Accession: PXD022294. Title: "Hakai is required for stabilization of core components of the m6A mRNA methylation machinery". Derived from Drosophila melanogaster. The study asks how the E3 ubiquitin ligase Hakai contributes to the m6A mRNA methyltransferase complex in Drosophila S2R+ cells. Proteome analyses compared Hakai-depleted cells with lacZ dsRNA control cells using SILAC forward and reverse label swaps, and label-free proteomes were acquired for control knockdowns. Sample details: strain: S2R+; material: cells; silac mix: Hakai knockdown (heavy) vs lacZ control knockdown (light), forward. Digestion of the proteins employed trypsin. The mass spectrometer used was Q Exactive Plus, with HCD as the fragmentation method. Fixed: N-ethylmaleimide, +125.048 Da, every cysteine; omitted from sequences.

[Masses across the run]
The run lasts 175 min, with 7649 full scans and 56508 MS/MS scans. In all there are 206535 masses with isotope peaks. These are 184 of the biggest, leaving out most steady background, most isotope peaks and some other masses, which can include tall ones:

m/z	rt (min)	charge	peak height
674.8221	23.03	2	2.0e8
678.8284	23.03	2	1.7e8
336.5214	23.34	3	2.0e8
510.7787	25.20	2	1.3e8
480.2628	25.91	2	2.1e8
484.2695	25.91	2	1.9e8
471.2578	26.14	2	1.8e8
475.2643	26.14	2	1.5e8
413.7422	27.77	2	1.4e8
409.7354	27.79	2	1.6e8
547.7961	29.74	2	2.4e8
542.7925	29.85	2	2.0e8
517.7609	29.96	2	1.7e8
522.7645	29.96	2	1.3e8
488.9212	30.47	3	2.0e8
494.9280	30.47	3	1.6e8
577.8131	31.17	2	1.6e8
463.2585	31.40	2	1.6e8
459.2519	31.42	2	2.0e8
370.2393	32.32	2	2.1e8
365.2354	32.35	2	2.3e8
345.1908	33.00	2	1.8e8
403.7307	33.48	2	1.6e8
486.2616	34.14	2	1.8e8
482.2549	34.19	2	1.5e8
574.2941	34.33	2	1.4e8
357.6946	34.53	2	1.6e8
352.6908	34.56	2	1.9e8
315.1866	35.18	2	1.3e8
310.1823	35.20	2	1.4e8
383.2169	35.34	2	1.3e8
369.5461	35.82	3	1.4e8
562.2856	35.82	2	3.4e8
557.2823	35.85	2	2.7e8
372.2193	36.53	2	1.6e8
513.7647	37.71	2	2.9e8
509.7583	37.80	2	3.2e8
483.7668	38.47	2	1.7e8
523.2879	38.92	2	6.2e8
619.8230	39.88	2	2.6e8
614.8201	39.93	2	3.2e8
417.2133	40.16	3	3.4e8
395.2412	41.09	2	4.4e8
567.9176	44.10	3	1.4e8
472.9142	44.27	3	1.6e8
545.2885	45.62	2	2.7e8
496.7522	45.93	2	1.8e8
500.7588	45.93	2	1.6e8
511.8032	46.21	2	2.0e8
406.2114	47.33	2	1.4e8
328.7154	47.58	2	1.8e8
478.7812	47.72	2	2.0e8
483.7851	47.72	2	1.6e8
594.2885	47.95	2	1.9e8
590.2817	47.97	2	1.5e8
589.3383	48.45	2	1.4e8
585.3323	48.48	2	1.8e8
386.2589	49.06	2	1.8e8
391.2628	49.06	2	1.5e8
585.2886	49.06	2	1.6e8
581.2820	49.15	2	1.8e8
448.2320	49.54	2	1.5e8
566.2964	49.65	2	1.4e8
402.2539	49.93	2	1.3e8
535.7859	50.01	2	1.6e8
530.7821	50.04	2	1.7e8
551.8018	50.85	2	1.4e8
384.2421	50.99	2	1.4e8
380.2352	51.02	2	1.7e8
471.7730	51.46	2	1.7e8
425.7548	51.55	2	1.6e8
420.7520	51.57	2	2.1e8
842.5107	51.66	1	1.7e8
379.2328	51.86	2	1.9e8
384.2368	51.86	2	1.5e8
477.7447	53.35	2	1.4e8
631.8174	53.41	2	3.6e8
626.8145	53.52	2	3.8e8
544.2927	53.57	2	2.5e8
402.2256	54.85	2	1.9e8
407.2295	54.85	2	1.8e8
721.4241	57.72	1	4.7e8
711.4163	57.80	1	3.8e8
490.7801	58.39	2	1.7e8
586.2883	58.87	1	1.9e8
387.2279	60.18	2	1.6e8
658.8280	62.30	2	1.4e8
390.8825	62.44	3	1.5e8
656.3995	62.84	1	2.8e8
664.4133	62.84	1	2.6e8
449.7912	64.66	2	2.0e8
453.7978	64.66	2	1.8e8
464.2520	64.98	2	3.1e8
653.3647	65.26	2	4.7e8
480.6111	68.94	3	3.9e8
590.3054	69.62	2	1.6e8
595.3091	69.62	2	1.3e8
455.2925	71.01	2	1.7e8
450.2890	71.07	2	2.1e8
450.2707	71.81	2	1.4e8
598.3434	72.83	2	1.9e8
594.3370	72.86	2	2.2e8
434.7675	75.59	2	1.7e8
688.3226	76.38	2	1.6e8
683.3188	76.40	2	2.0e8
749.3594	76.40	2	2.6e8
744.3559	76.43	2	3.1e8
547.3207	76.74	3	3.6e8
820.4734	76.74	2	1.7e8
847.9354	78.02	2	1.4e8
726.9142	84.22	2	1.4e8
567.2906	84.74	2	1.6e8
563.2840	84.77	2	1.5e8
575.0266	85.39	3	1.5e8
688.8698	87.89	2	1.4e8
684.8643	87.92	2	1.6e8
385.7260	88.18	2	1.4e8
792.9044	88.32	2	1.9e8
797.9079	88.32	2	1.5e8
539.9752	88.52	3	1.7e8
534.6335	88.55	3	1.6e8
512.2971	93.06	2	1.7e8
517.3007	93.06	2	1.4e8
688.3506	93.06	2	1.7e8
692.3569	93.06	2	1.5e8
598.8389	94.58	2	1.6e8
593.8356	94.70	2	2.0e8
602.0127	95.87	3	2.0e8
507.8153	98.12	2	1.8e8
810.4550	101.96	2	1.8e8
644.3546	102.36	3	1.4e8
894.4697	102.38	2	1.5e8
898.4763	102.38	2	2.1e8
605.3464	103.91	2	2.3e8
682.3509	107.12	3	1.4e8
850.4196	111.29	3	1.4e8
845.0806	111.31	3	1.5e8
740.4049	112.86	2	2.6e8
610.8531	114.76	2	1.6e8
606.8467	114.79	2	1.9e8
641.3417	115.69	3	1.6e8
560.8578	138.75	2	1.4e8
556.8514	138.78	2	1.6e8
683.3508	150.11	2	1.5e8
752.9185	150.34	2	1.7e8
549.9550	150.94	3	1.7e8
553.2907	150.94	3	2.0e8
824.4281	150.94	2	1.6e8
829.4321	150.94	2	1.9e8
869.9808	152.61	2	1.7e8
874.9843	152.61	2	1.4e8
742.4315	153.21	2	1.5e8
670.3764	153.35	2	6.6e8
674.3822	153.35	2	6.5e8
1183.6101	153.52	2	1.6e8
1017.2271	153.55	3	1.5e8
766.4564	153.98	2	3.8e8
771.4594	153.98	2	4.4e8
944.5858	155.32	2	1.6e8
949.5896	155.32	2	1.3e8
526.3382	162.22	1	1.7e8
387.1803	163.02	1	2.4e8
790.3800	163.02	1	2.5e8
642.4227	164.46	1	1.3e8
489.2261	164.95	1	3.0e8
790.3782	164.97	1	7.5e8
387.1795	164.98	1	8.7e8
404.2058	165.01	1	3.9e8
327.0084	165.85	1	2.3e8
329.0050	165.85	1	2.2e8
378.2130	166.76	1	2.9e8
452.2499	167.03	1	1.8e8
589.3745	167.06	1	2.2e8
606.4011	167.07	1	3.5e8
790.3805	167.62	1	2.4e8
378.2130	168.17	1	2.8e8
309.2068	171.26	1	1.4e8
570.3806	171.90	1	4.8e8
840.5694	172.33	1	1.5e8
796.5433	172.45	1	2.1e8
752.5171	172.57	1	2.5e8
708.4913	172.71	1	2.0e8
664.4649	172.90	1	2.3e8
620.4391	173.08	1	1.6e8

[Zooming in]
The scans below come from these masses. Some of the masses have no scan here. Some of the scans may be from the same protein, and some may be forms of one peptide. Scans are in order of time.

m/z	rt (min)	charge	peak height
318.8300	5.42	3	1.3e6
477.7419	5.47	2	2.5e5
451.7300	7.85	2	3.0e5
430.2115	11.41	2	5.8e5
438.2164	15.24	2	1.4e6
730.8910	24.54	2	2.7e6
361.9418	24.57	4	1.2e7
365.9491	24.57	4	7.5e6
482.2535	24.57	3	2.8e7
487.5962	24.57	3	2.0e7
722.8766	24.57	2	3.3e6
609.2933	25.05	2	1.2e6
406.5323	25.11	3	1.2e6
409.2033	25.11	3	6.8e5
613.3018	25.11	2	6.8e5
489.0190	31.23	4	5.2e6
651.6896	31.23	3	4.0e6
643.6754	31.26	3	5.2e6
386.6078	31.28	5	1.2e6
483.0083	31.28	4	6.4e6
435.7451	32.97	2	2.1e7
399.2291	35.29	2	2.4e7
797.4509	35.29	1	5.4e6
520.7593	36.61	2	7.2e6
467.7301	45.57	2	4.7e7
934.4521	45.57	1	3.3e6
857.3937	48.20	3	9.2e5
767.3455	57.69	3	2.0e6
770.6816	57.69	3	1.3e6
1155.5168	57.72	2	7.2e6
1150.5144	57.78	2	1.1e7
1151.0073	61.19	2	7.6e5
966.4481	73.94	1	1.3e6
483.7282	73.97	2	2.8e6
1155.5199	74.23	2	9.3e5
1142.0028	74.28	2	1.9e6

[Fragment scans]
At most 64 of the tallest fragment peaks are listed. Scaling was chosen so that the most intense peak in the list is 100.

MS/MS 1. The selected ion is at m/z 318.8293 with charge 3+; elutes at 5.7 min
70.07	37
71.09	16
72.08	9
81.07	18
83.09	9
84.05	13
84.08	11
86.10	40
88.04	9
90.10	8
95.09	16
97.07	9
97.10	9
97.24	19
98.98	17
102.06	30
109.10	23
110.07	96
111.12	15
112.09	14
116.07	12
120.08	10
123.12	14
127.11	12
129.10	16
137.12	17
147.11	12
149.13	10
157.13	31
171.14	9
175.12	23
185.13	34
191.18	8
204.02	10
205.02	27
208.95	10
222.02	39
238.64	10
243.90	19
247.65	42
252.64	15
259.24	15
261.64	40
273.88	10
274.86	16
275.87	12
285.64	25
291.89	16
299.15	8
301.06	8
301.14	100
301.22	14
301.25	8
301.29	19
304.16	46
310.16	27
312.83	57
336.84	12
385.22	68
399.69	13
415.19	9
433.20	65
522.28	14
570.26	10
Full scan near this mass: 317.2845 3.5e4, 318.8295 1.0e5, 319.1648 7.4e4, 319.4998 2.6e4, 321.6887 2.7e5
Putative IDs:
1. RIDHEER: very high
Interpreted peaks:
E-H2O immonium	84.05
L/I immonium	86.10
D immonium	88.04
E immonium	102.06
H immonium	110.07
R-NH3 immonium	112.09
y1	175.12
b4-H2O^2	252.64
b4^2	261.64
y4^2	285.64
y2	304.16
precursor-H2O^3	312.83
b3	385.22
y6^2	399.69
y3-H2O	415.19
y3	433.20
b4	522.28
y4	570.26

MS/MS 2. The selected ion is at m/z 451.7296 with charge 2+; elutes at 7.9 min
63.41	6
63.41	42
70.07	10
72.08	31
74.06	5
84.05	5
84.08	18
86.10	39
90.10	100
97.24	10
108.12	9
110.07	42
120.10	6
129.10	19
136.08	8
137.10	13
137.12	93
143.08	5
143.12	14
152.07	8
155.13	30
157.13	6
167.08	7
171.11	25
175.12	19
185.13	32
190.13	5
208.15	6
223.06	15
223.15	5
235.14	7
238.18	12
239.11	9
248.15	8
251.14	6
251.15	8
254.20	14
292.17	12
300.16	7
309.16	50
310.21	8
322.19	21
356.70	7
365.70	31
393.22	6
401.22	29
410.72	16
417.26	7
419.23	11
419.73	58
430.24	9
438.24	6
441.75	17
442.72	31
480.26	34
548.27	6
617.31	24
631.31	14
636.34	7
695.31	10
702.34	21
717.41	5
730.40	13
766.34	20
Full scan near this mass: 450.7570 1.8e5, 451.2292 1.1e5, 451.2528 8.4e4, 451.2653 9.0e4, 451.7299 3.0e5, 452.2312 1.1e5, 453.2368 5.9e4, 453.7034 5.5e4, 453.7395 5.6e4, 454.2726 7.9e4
Putative IDs:
1. K[+8.0142]AM[+15.9949]EAYR[+10.0083]: high
Interpreted peaks:
E-H2O immonium	84.05
Y immonium	136.08
y1	185.13
b2	208.15
y3	419.23
precursor-CH4SO^2	419.73
y4	548.27
y5-CH4SO	631.31
y5	695.31
y6-CH4SO	702.34
y6	766.34

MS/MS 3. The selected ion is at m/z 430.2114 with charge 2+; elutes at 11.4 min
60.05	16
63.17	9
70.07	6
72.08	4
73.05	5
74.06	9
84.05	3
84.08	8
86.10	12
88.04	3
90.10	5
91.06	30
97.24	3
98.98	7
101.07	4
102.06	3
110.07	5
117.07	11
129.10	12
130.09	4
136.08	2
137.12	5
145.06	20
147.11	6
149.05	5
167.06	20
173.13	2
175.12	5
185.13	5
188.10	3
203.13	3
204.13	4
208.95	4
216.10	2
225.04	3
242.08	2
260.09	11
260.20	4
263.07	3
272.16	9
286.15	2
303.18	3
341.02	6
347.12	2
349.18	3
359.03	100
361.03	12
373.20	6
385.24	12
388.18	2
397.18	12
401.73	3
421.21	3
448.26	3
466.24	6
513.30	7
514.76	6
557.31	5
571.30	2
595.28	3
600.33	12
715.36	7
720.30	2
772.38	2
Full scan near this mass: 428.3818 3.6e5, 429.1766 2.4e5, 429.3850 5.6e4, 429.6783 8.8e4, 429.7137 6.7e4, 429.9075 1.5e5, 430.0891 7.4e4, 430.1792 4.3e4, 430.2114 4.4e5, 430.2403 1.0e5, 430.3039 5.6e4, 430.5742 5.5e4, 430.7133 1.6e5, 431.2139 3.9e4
Putative IDs:
1. SGDSQLSR[+10.0083]: very high
Interpreted peaks:
a1	60.05
Q-NH3 immonium	84.05
L/I immonium	86.10
D immonium	88.04
Q immonium	101.07
a2	117.07
b2	145.06
y1	185.13
b3-H2O	242.08
b3	260.09
y2	272.16
b4	347.12
y6-H2O^2	349.18
y3	385.24
precursor-H2O^2	421.21
y4	513.30
y5	600.33
y6	715.36
y7	772.38

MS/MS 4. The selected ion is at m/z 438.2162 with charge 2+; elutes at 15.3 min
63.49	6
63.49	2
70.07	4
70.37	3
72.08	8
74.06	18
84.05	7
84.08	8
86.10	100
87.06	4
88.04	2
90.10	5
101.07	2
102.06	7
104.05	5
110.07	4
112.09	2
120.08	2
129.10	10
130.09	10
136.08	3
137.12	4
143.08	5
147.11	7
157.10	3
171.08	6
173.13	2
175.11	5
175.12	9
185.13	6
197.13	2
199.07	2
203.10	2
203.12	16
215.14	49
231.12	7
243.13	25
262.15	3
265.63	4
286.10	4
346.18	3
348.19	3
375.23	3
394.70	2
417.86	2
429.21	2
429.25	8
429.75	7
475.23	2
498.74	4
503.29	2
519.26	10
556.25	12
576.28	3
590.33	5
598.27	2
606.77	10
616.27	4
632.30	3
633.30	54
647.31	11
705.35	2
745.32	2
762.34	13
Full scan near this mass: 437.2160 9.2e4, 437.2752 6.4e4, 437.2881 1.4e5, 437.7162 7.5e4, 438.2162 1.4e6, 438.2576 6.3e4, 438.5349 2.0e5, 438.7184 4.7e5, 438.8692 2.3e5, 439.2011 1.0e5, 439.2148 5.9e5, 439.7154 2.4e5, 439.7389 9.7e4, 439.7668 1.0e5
Putative IDs:
1. [+26.0157]-SGDSQLSR: low
Interpreted peaks:
Q-NH3 immonium	84.05
L/I immonium	86.10
D immonium	88.04
Q immonium	101.07
R-NH3 immonium	112.09
a2	143.08
b2	171.08
y1	175.12
y2	262.15
b3	286.10
y3	375.23
precursor-H2O^2	429.21
y4	503.29
y5	590.33
y6	705.35

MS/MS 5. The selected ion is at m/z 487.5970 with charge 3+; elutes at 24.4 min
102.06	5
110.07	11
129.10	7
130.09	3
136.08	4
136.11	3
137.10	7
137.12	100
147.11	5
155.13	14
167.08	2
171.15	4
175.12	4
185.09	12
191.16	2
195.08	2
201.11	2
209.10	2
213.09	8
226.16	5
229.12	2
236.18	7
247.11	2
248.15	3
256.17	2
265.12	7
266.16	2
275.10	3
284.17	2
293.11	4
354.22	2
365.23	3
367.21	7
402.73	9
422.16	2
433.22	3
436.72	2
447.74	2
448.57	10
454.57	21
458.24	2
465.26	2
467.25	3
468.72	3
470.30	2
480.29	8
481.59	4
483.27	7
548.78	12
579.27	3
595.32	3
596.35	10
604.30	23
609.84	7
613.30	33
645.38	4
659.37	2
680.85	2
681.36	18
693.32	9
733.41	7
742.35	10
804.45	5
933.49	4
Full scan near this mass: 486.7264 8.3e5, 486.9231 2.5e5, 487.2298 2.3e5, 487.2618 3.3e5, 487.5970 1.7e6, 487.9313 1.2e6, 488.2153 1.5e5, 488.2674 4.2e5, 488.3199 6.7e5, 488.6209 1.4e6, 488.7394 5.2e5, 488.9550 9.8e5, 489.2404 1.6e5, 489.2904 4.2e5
Putative IDs:
1. VK[+8.0142]EYEAHIEQAK[+8.0142]: very high
Interpreted peaks:
E immonium	102.06
H immonium	110.07
Y immonium	136.08
y1-H2O	137.12
y1	155.13
internal-AH	209.10
y2	226.16
b2	236.18
internal-K[+8.0142]E-H2O	248.15
internal-EY-CO	265.12
internal-K[+8.0142]E	266.16
internal-EY-H2O	275.10
internal-EY	293.11
y3	354.22
b3	365.23
y6^2	367.21
y7^2	402.73
internal-EYE	422.16
b7^2	433.22
y11^3	454.57
y8-H2O^2	458.24
y4-H2O	465.26
y8^2	467.25
precursor-H2O^3	481.59
y4	483.27
y9^2	548.78
y5	596.35
y10-H2O^2	604.30
y10^2	613.30
y11^2	681.36
y6	733.41
y7	804.45
y8	933.49

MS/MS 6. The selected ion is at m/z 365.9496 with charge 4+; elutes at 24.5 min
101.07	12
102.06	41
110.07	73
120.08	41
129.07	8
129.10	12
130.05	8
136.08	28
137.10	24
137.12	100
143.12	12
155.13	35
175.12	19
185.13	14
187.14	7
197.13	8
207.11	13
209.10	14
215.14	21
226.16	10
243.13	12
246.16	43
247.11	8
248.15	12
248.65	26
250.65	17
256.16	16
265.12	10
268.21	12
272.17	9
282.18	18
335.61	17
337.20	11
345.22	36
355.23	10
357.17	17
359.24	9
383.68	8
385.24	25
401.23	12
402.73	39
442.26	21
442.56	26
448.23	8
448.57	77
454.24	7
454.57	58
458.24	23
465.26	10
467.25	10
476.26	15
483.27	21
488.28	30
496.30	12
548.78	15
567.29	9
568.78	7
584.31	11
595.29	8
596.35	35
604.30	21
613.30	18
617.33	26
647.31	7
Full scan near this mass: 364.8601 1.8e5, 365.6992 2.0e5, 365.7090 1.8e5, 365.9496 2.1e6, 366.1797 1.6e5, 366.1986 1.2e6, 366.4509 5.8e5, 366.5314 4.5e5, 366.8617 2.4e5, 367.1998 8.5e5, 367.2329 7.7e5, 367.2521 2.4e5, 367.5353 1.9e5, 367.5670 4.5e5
The same neutral mass as scan 5, at another charge and at about the same time. Recurring here: scan 5's y2, y4, y5, y7^2, y8^2, y9^2, y10^2 and y11^3.
Putative IDs:
1. VK[+8.0142]EYEAHIEQAK[+8.0142]: very high
Interpreted peaks:
Q immonium	101.07
E immonium	102.06
H immonium	110.07
Y immonium	136.08
y1-H2O	137.12
y1	155.13
y2	226.16
y3-NH3	337.20
y7^2	402.73
y11^3	454.57
y8-H2O^2	458.24
y4-H2O	465.26
y8^2	467.25
y4	483.27
y9^2	548.78
y5	596.35
y10-H2O^2	604.30
y10^2	613.30

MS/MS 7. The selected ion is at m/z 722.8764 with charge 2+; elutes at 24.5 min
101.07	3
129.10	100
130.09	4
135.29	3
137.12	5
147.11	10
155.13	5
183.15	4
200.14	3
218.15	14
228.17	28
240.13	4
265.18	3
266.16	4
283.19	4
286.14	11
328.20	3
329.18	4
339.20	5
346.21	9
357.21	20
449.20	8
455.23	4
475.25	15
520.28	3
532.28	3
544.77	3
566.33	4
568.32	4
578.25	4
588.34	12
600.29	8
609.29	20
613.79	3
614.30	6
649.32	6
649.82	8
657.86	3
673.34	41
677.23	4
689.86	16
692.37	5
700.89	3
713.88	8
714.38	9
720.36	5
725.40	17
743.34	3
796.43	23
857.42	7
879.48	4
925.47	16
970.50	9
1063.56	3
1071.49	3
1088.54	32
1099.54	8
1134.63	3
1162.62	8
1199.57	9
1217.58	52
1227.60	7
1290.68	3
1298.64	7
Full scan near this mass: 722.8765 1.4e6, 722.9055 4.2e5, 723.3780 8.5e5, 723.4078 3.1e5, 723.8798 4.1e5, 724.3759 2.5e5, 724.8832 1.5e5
Putative IDs:
1. VKEYEAHIEQAK: very high
Interpreted peaks:
Q immonium	101.07
y1-H2O	129.10
y1-NH3	130.09
y1	147.11
y2-H2O	200.14
y2	218.15
b2	228.17
y3-H2O	328.20
y3-NH3	329.18
b3-H2O	339.20
y3	346.21
b3	357.21
y4	475.25
b4	520.28
y9^2	544.77
y5	588.34
y10-H2O^2	600.29
y10^2	609.29
b10^2	614.30
b5	649.32
b11^2	649.82
y11^2	673.34
b6	720.36
y6	725.40
y7	796.43
b7	857.42
y8	925.47
b8	970.50
y9	1088.54
b9	1099.54
y10-H2O	1199.57
y10	1217.58
b10	1227.60
b11	1298.64

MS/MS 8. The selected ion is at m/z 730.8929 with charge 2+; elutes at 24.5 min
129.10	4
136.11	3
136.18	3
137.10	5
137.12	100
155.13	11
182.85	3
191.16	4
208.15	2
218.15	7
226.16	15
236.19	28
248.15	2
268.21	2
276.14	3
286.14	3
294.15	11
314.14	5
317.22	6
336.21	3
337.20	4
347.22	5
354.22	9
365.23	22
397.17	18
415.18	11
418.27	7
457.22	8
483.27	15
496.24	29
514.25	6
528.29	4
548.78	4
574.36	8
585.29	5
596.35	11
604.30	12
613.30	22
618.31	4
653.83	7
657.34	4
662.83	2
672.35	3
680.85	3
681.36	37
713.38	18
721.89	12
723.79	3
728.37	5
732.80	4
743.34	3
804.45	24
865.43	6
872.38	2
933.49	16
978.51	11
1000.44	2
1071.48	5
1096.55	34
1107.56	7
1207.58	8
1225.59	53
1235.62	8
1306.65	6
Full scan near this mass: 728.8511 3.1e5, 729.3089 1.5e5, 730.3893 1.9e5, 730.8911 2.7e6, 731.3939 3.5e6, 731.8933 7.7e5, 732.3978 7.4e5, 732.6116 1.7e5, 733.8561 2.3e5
The same neutral mass as scan 6, in a different charge state and at about the same time. Shared peaks include scan 6's y1, y2, y4, y5, y9^2 and y10^2.
Putative IDs:
1. VK[+8.0142]EYEAHIEQAK[+8.0142]: very high
Interpreted peaks:
y1-H2O	137.12
y1	155.13
y2-H2O	208.15
y2	226.16
b2	236.19
y3-H2O	336.21
y3-NH3	337.20
b3-H2O	347.22
y3	354.22
b3	365.23
y4	483.27
b4	528.29
y9^2	548.78
y5	596.35
y10-H2O^2	604.30
y10^2	613.30
b10^2	618.31
b11^2	653.83
b5	657.34
y11-H2O^2	672.35
y11^2	681.36
precursor-H2O^2	721.89
b6	728.37
y7	804.45
b7	865.43
y8	933.49
b8	978.51
y9	1096.55
b9	1107.56
y10-H2O	1207.58
y10	1225.59
b10	1235.62
b11	1306.65

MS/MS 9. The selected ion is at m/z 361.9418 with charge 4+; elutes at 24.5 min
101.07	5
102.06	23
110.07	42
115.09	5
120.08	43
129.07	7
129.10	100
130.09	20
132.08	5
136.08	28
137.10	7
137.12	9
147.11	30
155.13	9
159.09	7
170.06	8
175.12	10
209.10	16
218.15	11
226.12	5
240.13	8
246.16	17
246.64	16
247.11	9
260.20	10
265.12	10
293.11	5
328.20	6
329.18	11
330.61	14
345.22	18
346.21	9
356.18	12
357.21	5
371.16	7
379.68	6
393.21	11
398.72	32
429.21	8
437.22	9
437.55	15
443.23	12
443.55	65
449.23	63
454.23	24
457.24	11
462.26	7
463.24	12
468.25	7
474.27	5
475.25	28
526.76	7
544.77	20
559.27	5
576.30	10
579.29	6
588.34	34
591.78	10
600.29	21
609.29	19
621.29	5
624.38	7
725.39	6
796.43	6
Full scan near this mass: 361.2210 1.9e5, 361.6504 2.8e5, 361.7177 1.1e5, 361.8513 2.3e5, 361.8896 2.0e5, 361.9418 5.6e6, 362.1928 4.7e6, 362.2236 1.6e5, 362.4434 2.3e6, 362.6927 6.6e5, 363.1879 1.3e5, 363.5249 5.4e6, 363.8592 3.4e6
The same neutral mass as scan 7, at another charge and at about the same time. The peaks in common include that scan's y2, y3, y4, y5, y6, y7, y9^2 and y10^2.
Putative IDs:
1. VKEYEAHIEQAK: very high
Interpreted peaks:
Q immonium	101.07
E immonium	102.06
H immonium	110.07
y1-H2O	129.10
y1-NH3	130.09
Y immonium	136.08
y1	147.11
internal-AH	209.10
y2	218.15
internal-EY-CO	265.12
internal-EY	293.11
y3-H2O	328.20
y3-NH3	329.18
y3	346.21
b3	357.21
y7^2	398.72
b7^2	429.21
y11^3	449.23
y8-H2O^2	454.23
y4-H2O	457.24
y8^2	463.24
y4	475.25
y9^2	544.77
y5	588.34
y10-H2O^2	600.29
y10^2	609.29
y6	725.39
y7	796.43

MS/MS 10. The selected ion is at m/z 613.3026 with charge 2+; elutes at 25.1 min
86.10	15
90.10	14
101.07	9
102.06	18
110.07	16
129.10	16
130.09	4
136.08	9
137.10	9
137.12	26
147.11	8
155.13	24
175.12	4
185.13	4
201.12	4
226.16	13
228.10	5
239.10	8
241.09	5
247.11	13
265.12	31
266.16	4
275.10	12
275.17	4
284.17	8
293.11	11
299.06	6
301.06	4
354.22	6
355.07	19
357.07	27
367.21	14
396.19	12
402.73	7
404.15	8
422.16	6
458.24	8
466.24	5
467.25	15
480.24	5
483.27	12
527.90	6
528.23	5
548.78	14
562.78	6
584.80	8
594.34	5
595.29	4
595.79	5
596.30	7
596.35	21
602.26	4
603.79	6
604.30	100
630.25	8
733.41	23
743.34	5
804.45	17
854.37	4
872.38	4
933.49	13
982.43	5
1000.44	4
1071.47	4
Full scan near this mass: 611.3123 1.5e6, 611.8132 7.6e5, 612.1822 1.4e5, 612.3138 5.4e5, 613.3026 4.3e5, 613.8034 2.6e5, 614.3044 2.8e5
Relative to scan 5, the neutral mass is about 235.18 Da lighter. Recurring here: scan 5's y5, y6, y6^2, y7, y7^2, y8, y8^2 and y9^2.
Putative IDs:
1. EYEAHIEQAK[+8.0142]: very high
Interpreted peaks:
L/I immonium	86.10
Q immonium	101.07
a1	102.06
H immonium	110.07
Y immonium	136.08
y1-H2O	137.12
y1	155.13
y2	226.16
a2	265.12
b2-H2O	275.10
b2	293.11
y3	354.22
y6^2	367.21
y7^2	402.73
b3-H2O	404.15
b3	422.16
y8-H2O^2	458.24
y4-NH3	466.24
y8^2	467.25
y4	483.27
y9^2	548.78
y5	596.35
a5	602.26
precursor-H2O^2	604.30
b5	630.25
y6	733.41
b6	743.34
y7	804.45
b7-H2O	854.37
b7	872.38
y8	933.49
b8-H2O	982.43
b8	1000.44
b9	1071.47

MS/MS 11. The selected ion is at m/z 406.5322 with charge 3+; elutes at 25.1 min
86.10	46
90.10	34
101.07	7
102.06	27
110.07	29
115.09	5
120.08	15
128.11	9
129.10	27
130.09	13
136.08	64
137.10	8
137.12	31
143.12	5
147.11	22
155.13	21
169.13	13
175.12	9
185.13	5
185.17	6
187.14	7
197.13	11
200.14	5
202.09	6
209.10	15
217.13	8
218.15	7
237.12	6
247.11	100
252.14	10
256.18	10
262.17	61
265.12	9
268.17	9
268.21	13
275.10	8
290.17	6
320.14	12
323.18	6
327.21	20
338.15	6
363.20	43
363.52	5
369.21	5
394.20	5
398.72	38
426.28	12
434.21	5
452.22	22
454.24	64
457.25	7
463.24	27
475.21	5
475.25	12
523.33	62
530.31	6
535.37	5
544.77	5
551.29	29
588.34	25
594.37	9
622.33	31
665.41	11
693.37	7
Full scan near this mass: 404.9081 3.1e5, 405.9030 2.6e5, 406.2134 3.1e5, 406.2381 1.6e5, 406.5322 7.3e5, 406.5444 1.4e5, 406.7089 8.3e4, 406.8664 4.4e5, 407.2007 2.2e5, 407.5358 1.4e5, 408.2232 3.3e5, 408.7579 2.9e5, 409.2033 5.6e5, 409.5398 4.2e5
Against scan 10, this peptide measures about 8.02 Da lighter. Shifted by that mass, divided by the ion's charge: scan 10's y1 to 147.11, y2 to 218.15, y4 to 475.25, y5 to 588.34, y6^2 to 363.20.
Putative IDs:
1. EYEAHIEQAK: very high
Interpreted peaks:
L/I immonium	86.10
Q immonium	101.07
a1	102.06
H immonium	110.07
y1-H2O	129.10
y1-NH3	130.09
Y immonium	136.08
y1	147.11
y2-H2O	200.14
y2	218.15
a2	265.12
b2-H2O	275.10
internal-EAH-H2O	320.14
internal-EAH	338.15
y6^2	363.20
y9^3	363.52
y7^2	398.72
y8-H2O^2	454.24
y8^2	463.24
y4	475.25
y9^2	544.77
y5	588.34

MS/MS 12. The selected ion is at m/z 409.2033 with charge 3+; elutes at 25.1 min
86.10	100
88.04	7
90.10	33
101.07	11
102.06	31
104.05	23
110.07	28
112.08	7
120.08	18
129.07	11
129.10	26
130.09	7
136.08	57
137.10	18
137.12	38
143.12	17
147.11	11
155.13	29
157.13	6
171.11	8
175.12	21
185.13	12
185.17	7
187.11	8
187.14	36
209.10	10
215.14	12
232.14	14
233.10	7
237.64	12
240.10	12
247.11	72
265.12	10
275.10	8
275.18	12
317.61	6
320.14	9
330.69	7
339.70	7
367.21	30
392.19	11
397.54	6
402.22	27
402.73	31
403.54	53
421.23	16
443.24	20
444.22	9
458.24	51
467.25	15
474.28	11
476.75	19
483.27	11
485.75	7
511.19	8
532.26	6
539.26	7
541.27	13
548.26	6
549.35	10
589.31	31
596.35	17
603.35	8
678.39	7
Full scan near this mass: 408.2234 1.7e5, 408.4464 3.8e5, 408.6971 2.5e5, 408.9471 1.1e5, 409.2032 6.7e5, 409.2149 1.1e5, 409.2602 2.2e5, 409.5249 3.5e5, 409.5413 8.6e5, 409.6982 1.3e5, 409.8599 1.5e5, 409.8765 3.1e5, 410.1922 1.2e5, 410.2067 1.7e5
The same neutral mass as scan 10, in a different charge state and at about the same time. The peaks in common include that scan's y1, y4, y5, y6^2, y7^2 and y8^2.
Putative IDs:
1. EYEAHIEQAK[+8.0142]: very high
Interpreted peaks:
L/I immonium	86.10
Q immonium	101.07
a1	102.06
H immonium	110.07
Y immonium	136.08
y1-H2O	137.12
y1	155.13
a2	265.12
b2-H2O	275.10
y6^2	367.21
y7^2	402.73
y8-H2O^2	458.24
y8^2	467.25
y4	483.27
y5	596.35

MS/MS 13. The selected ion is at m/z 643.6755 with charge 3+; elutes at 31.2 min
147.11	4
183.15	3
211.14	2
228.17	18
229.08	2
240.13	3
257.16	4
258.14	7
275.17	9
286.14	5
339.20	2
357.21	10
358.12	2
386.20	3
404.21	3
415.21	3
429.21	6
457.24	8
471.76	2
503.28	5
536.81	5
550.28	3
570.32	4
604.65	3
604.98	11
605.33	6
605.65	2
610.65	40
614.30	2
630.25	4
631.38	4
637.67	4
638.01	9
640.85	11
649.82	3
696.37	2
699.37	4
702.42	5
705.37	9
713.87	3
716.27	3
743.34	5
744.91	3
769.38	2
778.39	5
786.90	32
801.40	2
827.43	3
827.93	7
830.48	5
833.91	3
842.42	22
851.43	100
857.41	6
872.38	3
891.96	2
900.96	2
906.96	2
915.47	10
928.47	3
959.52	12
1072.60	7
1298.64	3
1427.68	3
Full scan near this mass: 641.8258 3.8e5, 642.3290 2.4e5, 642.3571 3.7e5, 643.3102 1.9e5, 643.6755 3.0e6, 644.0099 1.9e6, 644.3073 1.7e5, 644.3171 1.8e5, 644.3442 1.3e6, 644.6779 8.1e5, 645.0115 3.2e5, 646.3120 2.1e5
Compared with scan 7, this peptide measures about 484.27 Da heavier. Recurring here: that scan's b2, b3, b7, b10^2, b11, b11^2 and y1. Moved by the same mass, divided by the ion's charge: that scan's y2 to 702.42 (y6 here), y3 to 830.48 (y7 here), y4 to 959.52 (y8 here), y5 to 1072.60 (y9 here), y9^2 to 786.90 (y13^2 here).
Putative IDs:
1. VKEYEAHIEQAKVEQK: very high
Interpreted peaks:
y1	147.11
b2-NH3	211.14
b2	228.17
y2-H2O	257.16
y2-NH3	258.14
y2	275.17
b3-H2O	339.20
b3	357.21
y3-H2O	386.20
y3	404.21
b7^2	429.21
internal-EQAK	457.24
y4	503.28
y9^2	536.81
b9^2	550.28
y10^2	605.33
y15^3	610.65
b10^2	614.30
y5	631.38
precursor-H2O^3	637.67
precursor-NH3^3	638.01
y11^2	640.85
b11^2	649.82
y12-H2O^2	696.37
y6	702.42
y12^2	705.37
b12^2	713.87
y13-NH3^2	778.39
y13^2	786.90
b14^2	827.93
y7	830.48
y14-H2O^2	842.42
y14^2	851.43
b7	857.41
b15^2	891.96
y15-NH3^2	906.96
y15^2	915.47
y8	959.52
y9	1072.60
b11	1298.64

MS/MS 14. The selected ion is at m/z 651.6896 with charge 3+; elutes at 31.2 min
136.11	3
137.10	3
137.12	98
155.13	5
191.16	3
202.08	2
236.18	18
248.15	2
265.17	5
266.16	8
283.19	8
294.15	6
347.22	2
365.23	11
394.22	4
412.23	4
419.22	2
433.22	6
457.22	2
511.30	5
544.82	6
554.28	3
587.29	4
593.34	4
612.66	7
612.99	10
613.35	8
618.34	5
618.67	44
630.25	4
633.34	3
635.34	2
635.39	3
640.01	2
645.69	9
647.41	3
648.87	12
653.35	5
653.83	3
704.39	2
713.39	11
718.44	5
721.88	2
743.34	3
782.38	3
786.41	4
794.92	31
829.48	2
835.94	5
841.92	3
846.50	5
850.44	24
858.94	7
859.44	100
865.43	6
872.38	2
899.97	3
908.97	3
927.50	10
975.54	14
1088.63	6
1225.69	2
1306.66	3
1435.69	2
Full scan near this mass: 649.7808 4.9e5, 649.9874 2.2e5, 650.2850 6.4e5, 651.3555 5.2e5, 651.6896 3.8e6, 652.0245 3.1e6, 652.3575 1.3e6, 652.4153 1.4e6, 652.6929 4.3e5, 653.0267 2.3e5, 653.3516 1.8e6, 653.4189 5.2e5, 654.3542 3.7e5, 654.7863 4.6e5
Relative to scan 8, this peptide measures about 492.28 Da heavier. The peaks in common include that scan's b2, b3, b7, b11, b11^2 and y1. Shifted by that mass, divided by the ion's charge: scan 8's y2 to 718.44 (y6 here), y3 to 846.50 (y7 here), y4 to 975.54 (y8 here), y5 to 1088.63 (y9 here), y9^2 to 794.92 (y13^2 here).
Putative IDs:
1. VK[+8.0142]EYEAHIEQAK[+8.0142]VEQK[+8.0142]: very high
Interpreted peaks:
y1-H2O	137.12
y1	155.13
b2	236.18
y2-H2O	265.17
y2-NH3	266.16
y2	283.19
b3-H2O	347.22
b3	365.23
y3-H2O	394.22
y3	412.23
b7^2	433.22
y4	511.30
y9^2	544.82
b9^2	554.28
y10^2	613.35
y15^3	618.67
precursor-H2O^3	645.69
y5	647.41
y11^2	648.87
b11^2	653.83
y12-H2O^2	704.39
y12^2	713.39
y6	718.44
b12^2	721.88
y13-NH3^2	786.41
y13^2	794.92
y7-NH3	829.48
b14^2	835.94
y7	846.50
y14-H2O^2	850.44
y14^2	859.44
b7	865.43
b15^2	899.97
y15^2	927.50
y8	975.54
y9	1088.63
y10	1225.69
b11	1306.66

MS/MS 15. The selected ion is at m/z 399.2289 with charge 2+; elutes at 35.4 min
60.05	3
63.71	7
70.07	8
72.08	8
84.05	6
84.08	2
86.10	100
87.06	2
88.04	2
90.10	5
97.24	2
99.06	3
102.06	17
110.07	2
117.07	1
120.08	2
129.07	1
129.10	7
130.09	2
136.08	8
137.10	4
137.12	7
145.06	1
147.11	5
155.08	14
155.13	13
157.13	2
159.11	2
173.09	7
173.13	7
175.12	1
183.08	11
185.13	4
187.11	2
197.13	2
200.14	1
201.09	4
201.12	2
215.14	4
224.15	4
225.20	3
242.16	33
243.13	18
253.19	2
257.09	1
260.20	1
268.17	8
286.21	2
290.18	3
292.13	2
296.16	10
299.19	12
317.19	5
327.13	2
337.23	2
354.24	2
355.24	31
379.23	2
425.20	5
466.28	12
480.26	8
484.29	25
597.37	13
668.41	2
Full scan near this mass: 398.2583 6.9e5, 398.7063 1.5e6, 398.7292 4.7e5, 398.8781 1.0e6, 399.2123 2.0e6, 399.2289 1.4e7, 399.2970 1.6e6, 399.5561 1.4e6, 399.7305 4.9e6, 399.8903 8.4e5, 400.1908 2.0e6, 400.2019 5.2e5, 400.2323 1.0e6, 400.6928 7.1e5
Putative IDs:
1. EALELSK[+8.0142]: very high
Interpreted peaks:
S immonium	60.05
E-H2O immonium	84.05
L/I immonium	86.10
a1	102.06
y1-H2O	137.12
y1	155.13
internal-AL-CO	157.13
a2	173.09
internal-LS-CO	173.13
b2-H2O	183.08
internal-AL	185.13
b2	201.09
internal-LS	201.12
internal-LE-CO	215.14
y2-H2O	224.15
y2	242.16
internal-LE	243.13
y5-H2O^2	290.18
b3-H2O	296.16
y5^2	299.19
y3-H2O	337.23
y3	355.24
b4-H2O	425.20
y4-H2O	466.28
y4	484.29
y5	597.37
y6	668.41

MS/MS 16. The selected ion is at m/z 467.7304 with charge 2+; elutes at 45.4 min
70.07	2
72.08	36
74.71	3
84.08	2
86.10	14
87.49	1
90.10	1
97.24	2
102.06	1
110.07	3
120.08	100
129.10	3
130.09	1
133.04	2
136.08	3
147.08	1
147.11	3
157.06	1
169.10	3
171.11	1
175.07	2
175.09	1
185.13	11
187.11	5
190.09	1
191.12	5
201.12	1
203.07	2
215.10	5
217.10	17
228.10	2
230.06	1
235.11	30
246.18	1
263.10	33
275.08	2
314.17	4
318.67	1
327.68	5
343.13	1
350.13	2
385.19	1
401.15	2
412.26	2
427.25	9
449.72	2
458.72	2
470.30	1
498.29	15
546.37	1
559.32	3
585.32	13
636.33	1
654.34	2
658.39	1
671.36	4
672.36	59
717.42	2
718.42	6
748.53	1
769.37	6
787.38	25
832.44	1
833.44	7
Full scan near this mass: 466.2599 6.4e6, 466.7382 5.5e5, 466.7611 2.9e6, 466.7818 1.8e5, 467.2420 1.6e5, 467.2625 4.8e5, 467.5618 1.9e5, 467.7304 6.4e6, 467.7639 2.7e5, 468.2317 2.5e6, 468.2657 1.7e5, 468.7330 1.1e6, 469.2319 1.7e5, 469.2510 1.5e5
Putative IDs:
1. FDSSALER[+10.0083]: very high
Interpreted peaks:
L/I immonium	86.10
E immonium	102.06
F immonium	120.08
internal-SS-CO	147.08
internal-SS-H2O	157.06
internal-SS	175.07
y1	185.13
internal-DS	203.07
a2	235.11
b2	263.10
y2	314.17
y6-H2O^2	327.68
b3	350.13
y7-H2O^2	385.19
y3	427.25
precursor-H2O^2	458.72
y4	498.29
y5	585.32
y6-H2O	654.34
y6	672.36
y7-H2O	769.37
y7	787.38

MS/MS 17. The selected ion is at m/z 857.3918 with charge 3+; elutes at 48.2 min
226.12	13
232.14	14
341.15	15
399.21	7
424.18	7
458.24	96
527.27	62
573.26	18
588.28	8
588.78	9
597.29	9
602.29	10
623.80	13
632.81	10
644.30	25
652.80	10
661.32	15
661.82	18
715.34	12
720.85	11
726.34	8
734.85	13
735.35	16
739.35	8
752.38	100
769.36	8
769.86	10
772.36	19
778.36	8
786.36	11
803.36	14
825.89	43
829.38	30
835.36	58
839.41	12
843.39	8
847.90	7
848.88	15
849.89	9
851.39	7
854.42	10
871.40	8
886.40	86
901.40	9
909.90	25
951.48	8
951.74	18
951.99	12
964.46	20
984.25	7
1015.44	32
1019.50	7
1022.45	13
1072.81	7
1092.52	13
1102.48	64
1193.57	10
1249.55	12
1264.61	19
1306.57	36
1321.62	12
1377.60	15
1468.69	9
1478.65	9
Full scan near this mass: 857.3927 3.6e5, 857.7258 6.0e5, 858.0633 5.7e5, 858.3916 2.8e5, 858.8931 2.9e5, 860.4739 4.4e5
Putative IDs:
1. NRQQPQPDQTAGFSEGGGAADPEGR: very high
Interpreted peaks:
internal-QP	226.12
y2	232.14
internal-QPD	341.15
b3	399.21
y4	458.24
b4	527.27
y5	573.26
b10-H2O^2	588.28
b10-NH3^2	588.78
b10^2	597.29
b11-H2O^2	623.80
b11^2	632.81
y6	644.30
b12-NH3^2	652.80
b12^2	661.32
b12^2 iso1	661.82
y7	715.34
b13-NH3^2	726.34
b13^2	734.85
b6-NH3	735.35
b6	752.38
b14-H2O^2	769.36
b14-H2O^2 iso1	769.86
y8	772.36
y9	829.38
precursor-H2O^3	851.39
b16^2	871.40
y10	886.40
y19^2	909.90
b8	964.46
y11	1015.44
y21^2	1022.45
b9	1092.52
y12	1102.48
b10	1193.57
y13	1249.55
b11	1264.61
y14	1306.57
b12	1321.62
y15	1377.60
b13	1468.69
y16	1478.65

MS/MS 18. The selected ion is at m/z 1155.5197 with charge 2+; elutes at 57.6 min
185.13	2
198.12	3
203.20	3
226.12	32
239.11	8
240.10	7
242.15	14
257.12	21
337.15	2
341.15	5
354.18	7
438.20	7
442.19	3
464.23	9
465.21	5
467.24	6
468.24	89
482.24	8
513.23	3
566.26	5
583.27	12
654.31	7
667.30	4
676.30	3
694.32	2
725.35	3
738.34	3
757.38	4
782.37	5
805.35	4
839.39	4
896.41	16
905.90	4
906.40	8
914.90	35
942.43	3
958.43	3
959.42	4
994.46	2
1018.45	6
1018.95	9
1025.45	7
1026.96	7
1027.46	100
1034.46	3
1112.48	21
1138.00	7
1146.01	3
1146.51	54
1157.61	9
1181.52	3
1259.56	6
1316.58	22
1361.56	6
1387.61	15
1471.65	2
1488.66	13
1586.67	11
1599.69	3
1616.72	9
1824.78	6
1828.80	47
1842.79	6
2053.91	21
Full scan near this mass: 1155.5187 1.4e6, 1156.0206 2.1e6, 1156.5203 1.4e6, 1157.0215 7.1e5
Putative IDs:
1. QQPQPDQTAGFSEGGGAADPEGR[+10.0083]: very high
Interpreted peaks:
y1	185.13
internal-QP-CO	198.12
internal-QP	226.12
b2-H2O	239.11
b2-NH3	240.10
y2	242.15
b2	257.12
b3-NH3	337.15
internal-QPD	341.15
b3	354.18
internal-PQPD	438.20
internal-PDQT	442.19
b4-H2O	464.23
b4-NH3	465.21
y4	468.24
b4	482.24
y11^2	513.23
internal-PQPDQ	566.26
y5	583.27
y6	654.31
internal-PQPDQT	667.30
b6-H2O	676.30
b6	694.32
y7	725.35
y8	782.37
b7-NH3	805.35
y9	839.39
y10	896.41
y19-H2O^2	905.90
b8-NH3	906.40
y19^2	914.90
b9	994.46
y21-H2O^2	1018.45
y21-NH3^2	1018.95
y11	1025.45
y21^2	1027.46
b10-NH3	1034.46
y12	1112.48
precursor-H2O^2	1146.51
b11-NH3	1181.52
y13	1259.56
y14	1316.58
y15	1387.61
b14	1471.65
y16	1488.66
y17-NH3	1599.69
y17	1616.72
b19-H2O	1824.78
y19	1828.80
b19	1842.79
y21	2053.91

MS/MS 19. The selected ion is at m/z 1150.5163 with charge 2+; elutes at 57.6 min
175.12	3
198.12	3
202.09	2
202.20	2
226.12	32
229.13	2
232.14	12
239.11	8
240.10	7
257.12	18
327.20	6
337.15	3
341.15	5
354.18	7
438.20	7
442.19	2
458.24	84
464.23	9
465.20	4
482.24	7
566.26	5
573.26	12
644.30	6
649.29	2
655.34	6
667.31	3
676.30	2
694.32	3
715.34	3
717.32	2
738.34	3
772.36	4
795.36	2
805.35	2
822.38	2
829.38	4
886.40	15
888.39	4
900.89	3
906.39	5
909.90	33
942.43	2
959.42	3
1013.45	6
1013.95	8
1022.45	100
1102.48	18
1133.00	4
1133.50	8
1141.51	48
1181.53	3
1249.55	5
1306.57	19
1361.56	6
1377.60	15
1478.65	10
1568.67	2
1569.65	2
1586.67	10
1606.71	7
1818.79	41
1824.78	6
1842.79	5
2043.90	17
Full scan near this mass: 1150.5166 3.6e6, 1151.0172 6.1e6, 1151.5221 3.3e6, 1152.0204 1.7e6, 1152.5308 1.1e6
Against scan 18, this peptide measures about 10.01 Da lighter. Shared peaks include scan 18's b2, b3, b4, b6 and b19. Shifted by that mass: scan 18's y1 to 175.12, y2 to 232.14, y4 to 458.24, y5 to 573.26, y6 to 644.30.
Putative IDs:
1. QQPQPDQTAGFSEGGGAADPEGR: very high
Interpreted peaks:
y1	175.12
internal-QP-CO	198.12
internal-QP	226.12
a2	229.13
y2	232.14
b2-H2O	239.11
b2-NH3	240.10
b2	257.12
b3-NH3	337.15
internal-QPD	341.15
b3	354.18
internal-PQPD	438.20
internal-PDQT	442.19
y4	458.24
b4-H2O	464.23
b4-NH3	465.20
b4	482.24
internal-PQPDQ	566.26
y5	573.26
y6	644.30
internal-PQPDQT	667.31
b6-H2O	676.30
b6	694.32
y7	715.34
y8	772.36
b7-NH3	805.35
b7	822.38
y9	829.38
y10	886.40
y19-H2O^2	900.89
b8-NH3	906.39
y19^2	909.90
y21-H2O^2	1013.45
y21-NH3^2	1013.95
y21^2	1022.45
y12	1102.48
precursor-H2O^2	1141.51
b11-NH3	1181.53
y13	1249.55
y14	1306.57
y15	1377.60
y16	1478.65
b16-NH3	1568.67
y17	1606.71
y19	1818.79
b19-H2O	1824.78
b19	1842.79
y21	2043.90

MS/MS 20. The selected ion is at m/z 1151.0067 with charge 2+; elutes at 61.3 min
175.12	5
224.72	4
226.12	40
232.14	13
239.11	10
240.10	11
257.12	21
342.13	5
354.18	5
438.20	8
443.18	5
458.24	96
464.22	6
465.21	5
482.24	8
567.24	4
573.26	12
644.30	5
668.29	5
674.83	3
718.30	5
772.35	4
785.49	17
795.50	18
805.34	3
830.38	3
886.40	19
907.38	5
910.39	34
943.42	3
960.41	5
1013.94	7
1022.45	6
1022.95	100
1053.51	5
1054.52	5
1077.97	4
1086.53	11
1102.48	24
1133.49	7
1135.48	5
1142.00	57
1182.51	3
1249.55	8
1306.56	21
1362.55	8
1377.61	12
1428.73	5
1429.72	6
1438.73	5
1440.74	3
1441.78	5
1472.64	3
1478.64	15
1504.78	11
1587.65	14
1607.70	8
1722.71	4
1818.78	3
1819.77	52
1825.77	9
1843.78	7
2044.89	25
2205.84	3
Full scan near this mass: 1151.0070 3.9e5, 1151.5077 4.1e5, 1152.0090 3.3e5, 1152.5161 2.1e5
Relative to scan 19, this peptide measures about 0.98 Da heavier. Recurring here: scan 19's y6, y8, y10, y12, y13, y14, y15 and y16. Shifted by that mass, divided by the ion's charge: that scan's b19 to 1843.78, y17 to 1607.70, y19 to 1819.77, y19^2 to 910.39, y21 to 2044.89.
Putative IDs:
1. QQPQPDQ[+0.9840]TAGFSEGGGAADPEGR: very high
Interpreted peaks:
y1	175.12
internal-QP	226.12
y2	232.14
b2-H2O	239.11
b2-NH3	240.10
b2	257.12
internal-PDQ[+0.9840]	342.13
b3	354.18
internal-PQPD	438.20
internal-PDQ[+0.9840]T	443.18
y4	458.24
b4-H2O	464.22
b4-NH3	465.21
b4	482.24
internal-PQPDQ[+0.9840]	567.24
y5	573.26
y6	644.30
internal-PQPDQ[+0.9840]T	668.29
y8	772.35
b7-H2O	805.34
y10	886.40
b8-NH3	907.38
y19^2	910.39
y21-H2O^2	1013.94
y21^2	1022.95
y22-H2O^2	1077.97
y12	1102.48
precursor-H2O^2	1142.00
b11-NH3	1182.51
y13	1249.55
y14	1306.56
y15	1377.61
b14	1472.64
y16	1478.64
y17	1607.70
y18	1722.71
y19	1819.77
b19-H2O	1825.77
b19	1843.78
y21	2044.89

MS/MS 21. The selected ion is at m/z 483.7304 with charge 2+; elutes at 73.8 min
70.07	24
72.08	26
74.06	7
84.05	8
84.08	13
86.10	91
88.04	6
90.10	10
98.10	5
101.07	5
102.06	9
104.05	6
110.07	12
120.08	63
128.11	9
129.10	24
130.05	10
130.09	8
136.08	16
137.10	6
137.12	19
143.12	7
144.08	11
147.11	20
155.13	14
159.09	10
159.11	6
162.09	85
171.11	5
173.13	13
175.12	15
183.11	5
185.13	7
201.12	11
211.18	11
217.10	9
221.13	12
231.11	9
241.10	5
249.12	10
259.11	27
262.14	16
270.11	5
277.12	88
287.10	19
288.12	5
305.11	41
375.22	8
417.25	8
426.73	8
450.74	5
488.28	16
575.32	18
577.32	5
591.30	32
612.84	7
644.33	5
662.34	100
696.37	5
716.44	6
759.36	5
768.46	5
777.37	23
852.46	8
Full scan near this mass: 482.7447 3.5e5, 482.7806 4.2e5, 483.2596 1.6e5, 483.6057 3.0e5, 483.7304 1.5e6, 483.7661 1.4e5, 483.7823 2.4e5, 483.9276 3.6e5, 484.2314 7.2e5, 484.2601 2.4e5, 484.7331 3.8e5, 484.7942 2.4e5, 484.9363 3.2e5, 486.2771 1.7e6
Putative IDs:
1. [+42.0106]-FDSSALER: high
Interpreted peaks:
E-H2O immonium	84.05
L/I immonium	86.10
D immonium	88.04
E immonium	102.06
F immonium	120.08
a1	162.09
y1	175.12
internal-AL	185.13
a2	277.12
b2-H2O	287.10
b2	305.11
y3	417.25
y4	488.28
y5	575.32
y6-H2O	644.33
y6	662.34
y7-H2O	759.36
y7	777.37

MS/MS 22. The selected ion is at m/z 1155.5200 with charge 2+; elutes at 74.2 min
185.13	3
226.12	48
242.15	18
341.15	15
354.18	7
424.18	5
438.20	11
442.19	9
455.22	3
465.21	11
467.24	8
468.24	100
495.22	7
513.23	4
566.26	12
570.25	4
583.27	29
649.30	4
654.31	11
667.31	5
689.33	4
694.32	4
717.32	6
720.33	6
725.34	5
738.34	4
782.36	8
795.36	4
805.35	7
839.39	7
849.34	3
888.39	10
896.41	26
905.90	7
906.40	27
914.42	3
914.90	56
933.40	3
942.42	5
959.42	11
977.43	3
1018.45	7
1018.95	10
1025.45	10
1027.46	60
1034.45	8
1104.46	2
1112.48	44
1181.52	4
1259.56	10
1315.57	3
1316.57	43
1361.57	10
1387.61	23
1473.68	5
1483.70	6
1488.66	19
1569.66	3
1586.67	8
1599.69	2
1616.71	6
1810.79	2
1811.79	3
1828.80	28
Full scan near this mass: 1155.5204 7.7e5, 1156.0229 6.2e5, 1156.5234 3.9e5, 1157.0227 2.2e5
Same precursor as scan 18, but 17 min later. The peaks in common include scan 18's y13, y14, y15, y16, y17, y19, y19^2 and y21^2.
Putative IDs:
1. QQPQPDQTAGFSEGGGAADPEGR[+10.0083]: very high
Interpreted peaks:
y1	185.13
internal-QP	226.12
y2	242.15
internal-QPD	341.15
b3	354.18
internal-PQPD	438.20
internal-PDQT	442.19
b4-NH3	465.21
y4	468.24
y11^2	513.23
internal-PQPDQ	566.26
internal-PDQTAG	570.25
y5	583.27
y6	654.31
internal-PQPDQT	667.31
b6	694.32
y7	725.34
y8	782.36
b7-NH3	805.35
y9	839.39
y10	896.41
y19-H2O^2	905.90
b8-NH3	906.40
y19^2	914.90
b9-NH3	977.43
y21-H2O^2	1018.45
y21-NH3^2	1018.95
y11	1025.45
y21^2	1027.46
b10-NH3	1034.45
y12	1112.48
b11-NH3	1181.52
y13	1259.56
y14	1316.57
y15	1387.61
y16	1488.66
y17-NH3	1599.69
y17	1616.71
y19-H2O	1810.79
y19-H2O iso1	1811.79
y19	1828.80

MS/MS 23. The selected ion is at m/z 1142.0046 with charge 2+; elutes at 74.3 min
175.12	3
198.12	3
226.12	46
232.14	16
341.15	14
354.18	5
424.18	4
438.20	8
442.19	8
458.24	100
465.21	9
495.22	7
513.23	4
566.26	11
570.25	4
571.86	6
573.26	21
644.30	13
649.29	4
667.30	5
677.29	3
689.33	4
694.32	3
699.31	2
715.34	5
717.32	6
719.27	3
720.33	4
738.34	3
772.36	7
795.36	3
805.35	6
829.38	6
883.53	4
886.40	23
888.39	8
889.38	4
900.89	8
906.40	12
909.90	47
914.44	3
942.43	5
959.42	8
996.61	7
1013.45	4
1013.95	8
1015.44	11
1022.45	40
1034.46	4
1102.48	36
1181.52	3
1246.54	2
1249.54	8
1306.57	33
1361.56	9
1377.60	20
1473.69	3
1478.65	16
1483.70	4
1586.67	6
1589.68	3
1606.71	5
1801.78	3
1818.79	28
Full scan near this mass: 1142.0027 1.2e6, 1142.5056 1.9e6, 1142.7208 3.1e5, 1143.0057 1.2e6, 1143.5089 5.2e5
Compared with scan 19, this peptide measures about 17.02 Da lighter. The peaks in common include scan 19's y13, y14, y15, y16, y17, y19, y19^2 and y21^2. Moved by the same mass: scan 19's b4 to 465.21, b6 to 677.29, b7 to 805.35.
Putative IDs:
1. [-17.0265]-QQPQPDQTAGFSEGGGAADPEGR: very high
Interpreted peaks:
y1	175.12
internal-QP-CO	198.12
internal-QP	226.12
y2	232.14
internal-QPD	341.15
internal-QPQ	354.18
internal-PQPD	438.20
internal-PDQT	442.19
y4	458.24
b4	465.21
internal-PDQTA	513.23
internal-PQPDQ	566.26
internal-PDQTAG	570.25
y5	573.26
y6	644.30
a6	649.29
internal-PQPDQT	667.30
b6	677.29
y7	715.34
y8	772.36
b7	805.35
y9	829.38
y10	886.40
b8-H2O	888.39
y19-H2O^2	900.89
b8	906.40
y19^2	909.90
b9-H2O	959.42
y21-H2O^2	1013.45
y21-NH3^2	1013.95
y11	1015.44
y21^2	1022.45
b10	1034.46
y12	1102.48
b11	1181.52
y13	1249.54
y14	1306.57
y15	1377.60
y16	1478.65
y17-NH3	1589.68
y17	1606.71
y19-NH3	1801.78
y19	1818.79

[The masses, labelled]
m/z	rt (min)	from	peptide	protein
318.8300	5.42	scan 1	RIDHEER	bor
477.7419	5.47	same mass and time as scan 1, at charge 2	RIDHEER	bor
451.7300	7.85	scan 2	K[+8.0142]AM[+15.9949]EAYR[+10.0083]	bor
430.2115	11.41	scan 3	SGDSQLSR[+10.0083]	bor
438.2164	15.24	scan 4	[+26.0157]-SGDSQLSR (uncertain)	bor, if the peptide is right
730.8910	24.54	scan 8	VK[+8.0142]EYEAHIEQAK[+8.0142]	bor
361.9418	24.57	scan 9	VKEYEAHIEQAK	bor
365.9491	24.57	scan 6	VK[+8.0142]EYEAHIEQAK[+8.0142]	bor
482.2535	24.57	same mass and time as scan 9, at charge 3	VKEYEAHIEQAK	bor
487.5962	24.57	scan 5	VK[+8.0142]EYEAHIEQAK[+8.0142]	bor
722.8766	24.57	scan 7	VKEYEAHIEQAK	bor
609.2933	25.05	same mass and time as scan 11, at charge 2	EYEAHIEQAK	bor
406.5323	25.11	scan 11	EYEAHIEQAK	bor
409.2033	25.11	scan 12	EYEAHIEQAK[+8.0142]	bor
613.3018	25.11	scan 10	EYEAHIEQAK[+8.0142]	bor
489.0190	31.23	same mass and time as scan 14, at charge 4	VK[+8.0142]EYEAHIEQAK[+8.0142]VEQK[+8.0142]	bor
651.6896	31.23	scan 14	VK[+8.0142]EYEAHIEQAK[+8.0142]VEQK[+8.0142]	bor
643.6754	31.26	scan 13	VKEYEAHIEQAKVEQK	bor
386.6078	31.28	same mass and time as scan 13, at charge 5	VKEYEAHIEQAKVEQK	bor
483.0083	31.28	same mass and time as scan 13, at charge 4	VKEYEAHIEQAKVEQK	bor
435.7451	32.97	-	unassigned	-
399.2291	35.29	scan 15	EALELSK[+8.0142]	bor
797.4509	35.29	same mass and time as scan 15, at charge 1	EALELSK[+8.0142]	bor
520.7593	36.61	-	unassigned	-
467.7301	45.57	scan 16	FDSSALER[+10.0083]	bor
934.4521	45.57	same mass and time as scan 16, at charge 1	FDSSALER[+10.0083]	bor
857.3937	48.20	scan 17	NRQQPQPDQTAGFSEGGGAADPEGR	bor
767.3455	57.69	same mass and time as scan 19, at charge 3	QQPQPDQTAGFSEGGGAADPEGR	bor
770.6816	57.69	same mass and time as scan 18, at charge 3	QQPQPDQTAGFSEGGGAADPEGR[+10.0083]	bor
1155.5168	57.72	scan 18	QQPQPDQTAGFSEGGGAADPEGR[+10.0083]	bor
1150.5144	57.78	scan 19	QQPQPDQTAGFSEGGGAADPEGR	bor
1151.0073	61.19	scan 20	QQPQPDQ[+0.9840]TAGFSEGGGAADPEGR	bor
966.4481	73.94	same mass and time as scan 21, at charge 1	[+42.0106]-FDSSALER	bor
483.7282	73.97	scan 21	[+42.0106]-FDSSALER	bor
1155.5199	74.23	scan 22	QQPQPDQTAGFSEGGGAADPEGR[+10.0083]	bor
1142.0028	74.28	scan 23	[-17.0265]-QQPQPDQTAGFSEGGGAADPEGR	bor

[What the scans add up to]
- Scans 1, 2, 3, 5, 6, 7, 8, 9, 10, 11, 12, 13, 14, 15, 16, 17, 18, 19, 20, 21, 22 and 23: 10 peptides of ATPase family AAA domain-containing protein 3A homolog (bor, Q9VEX6). These scans cover residues 8-32, 38-45, 49-63, 79-85 and 99-121 of its 604 residues. Scan 4 may belong here too.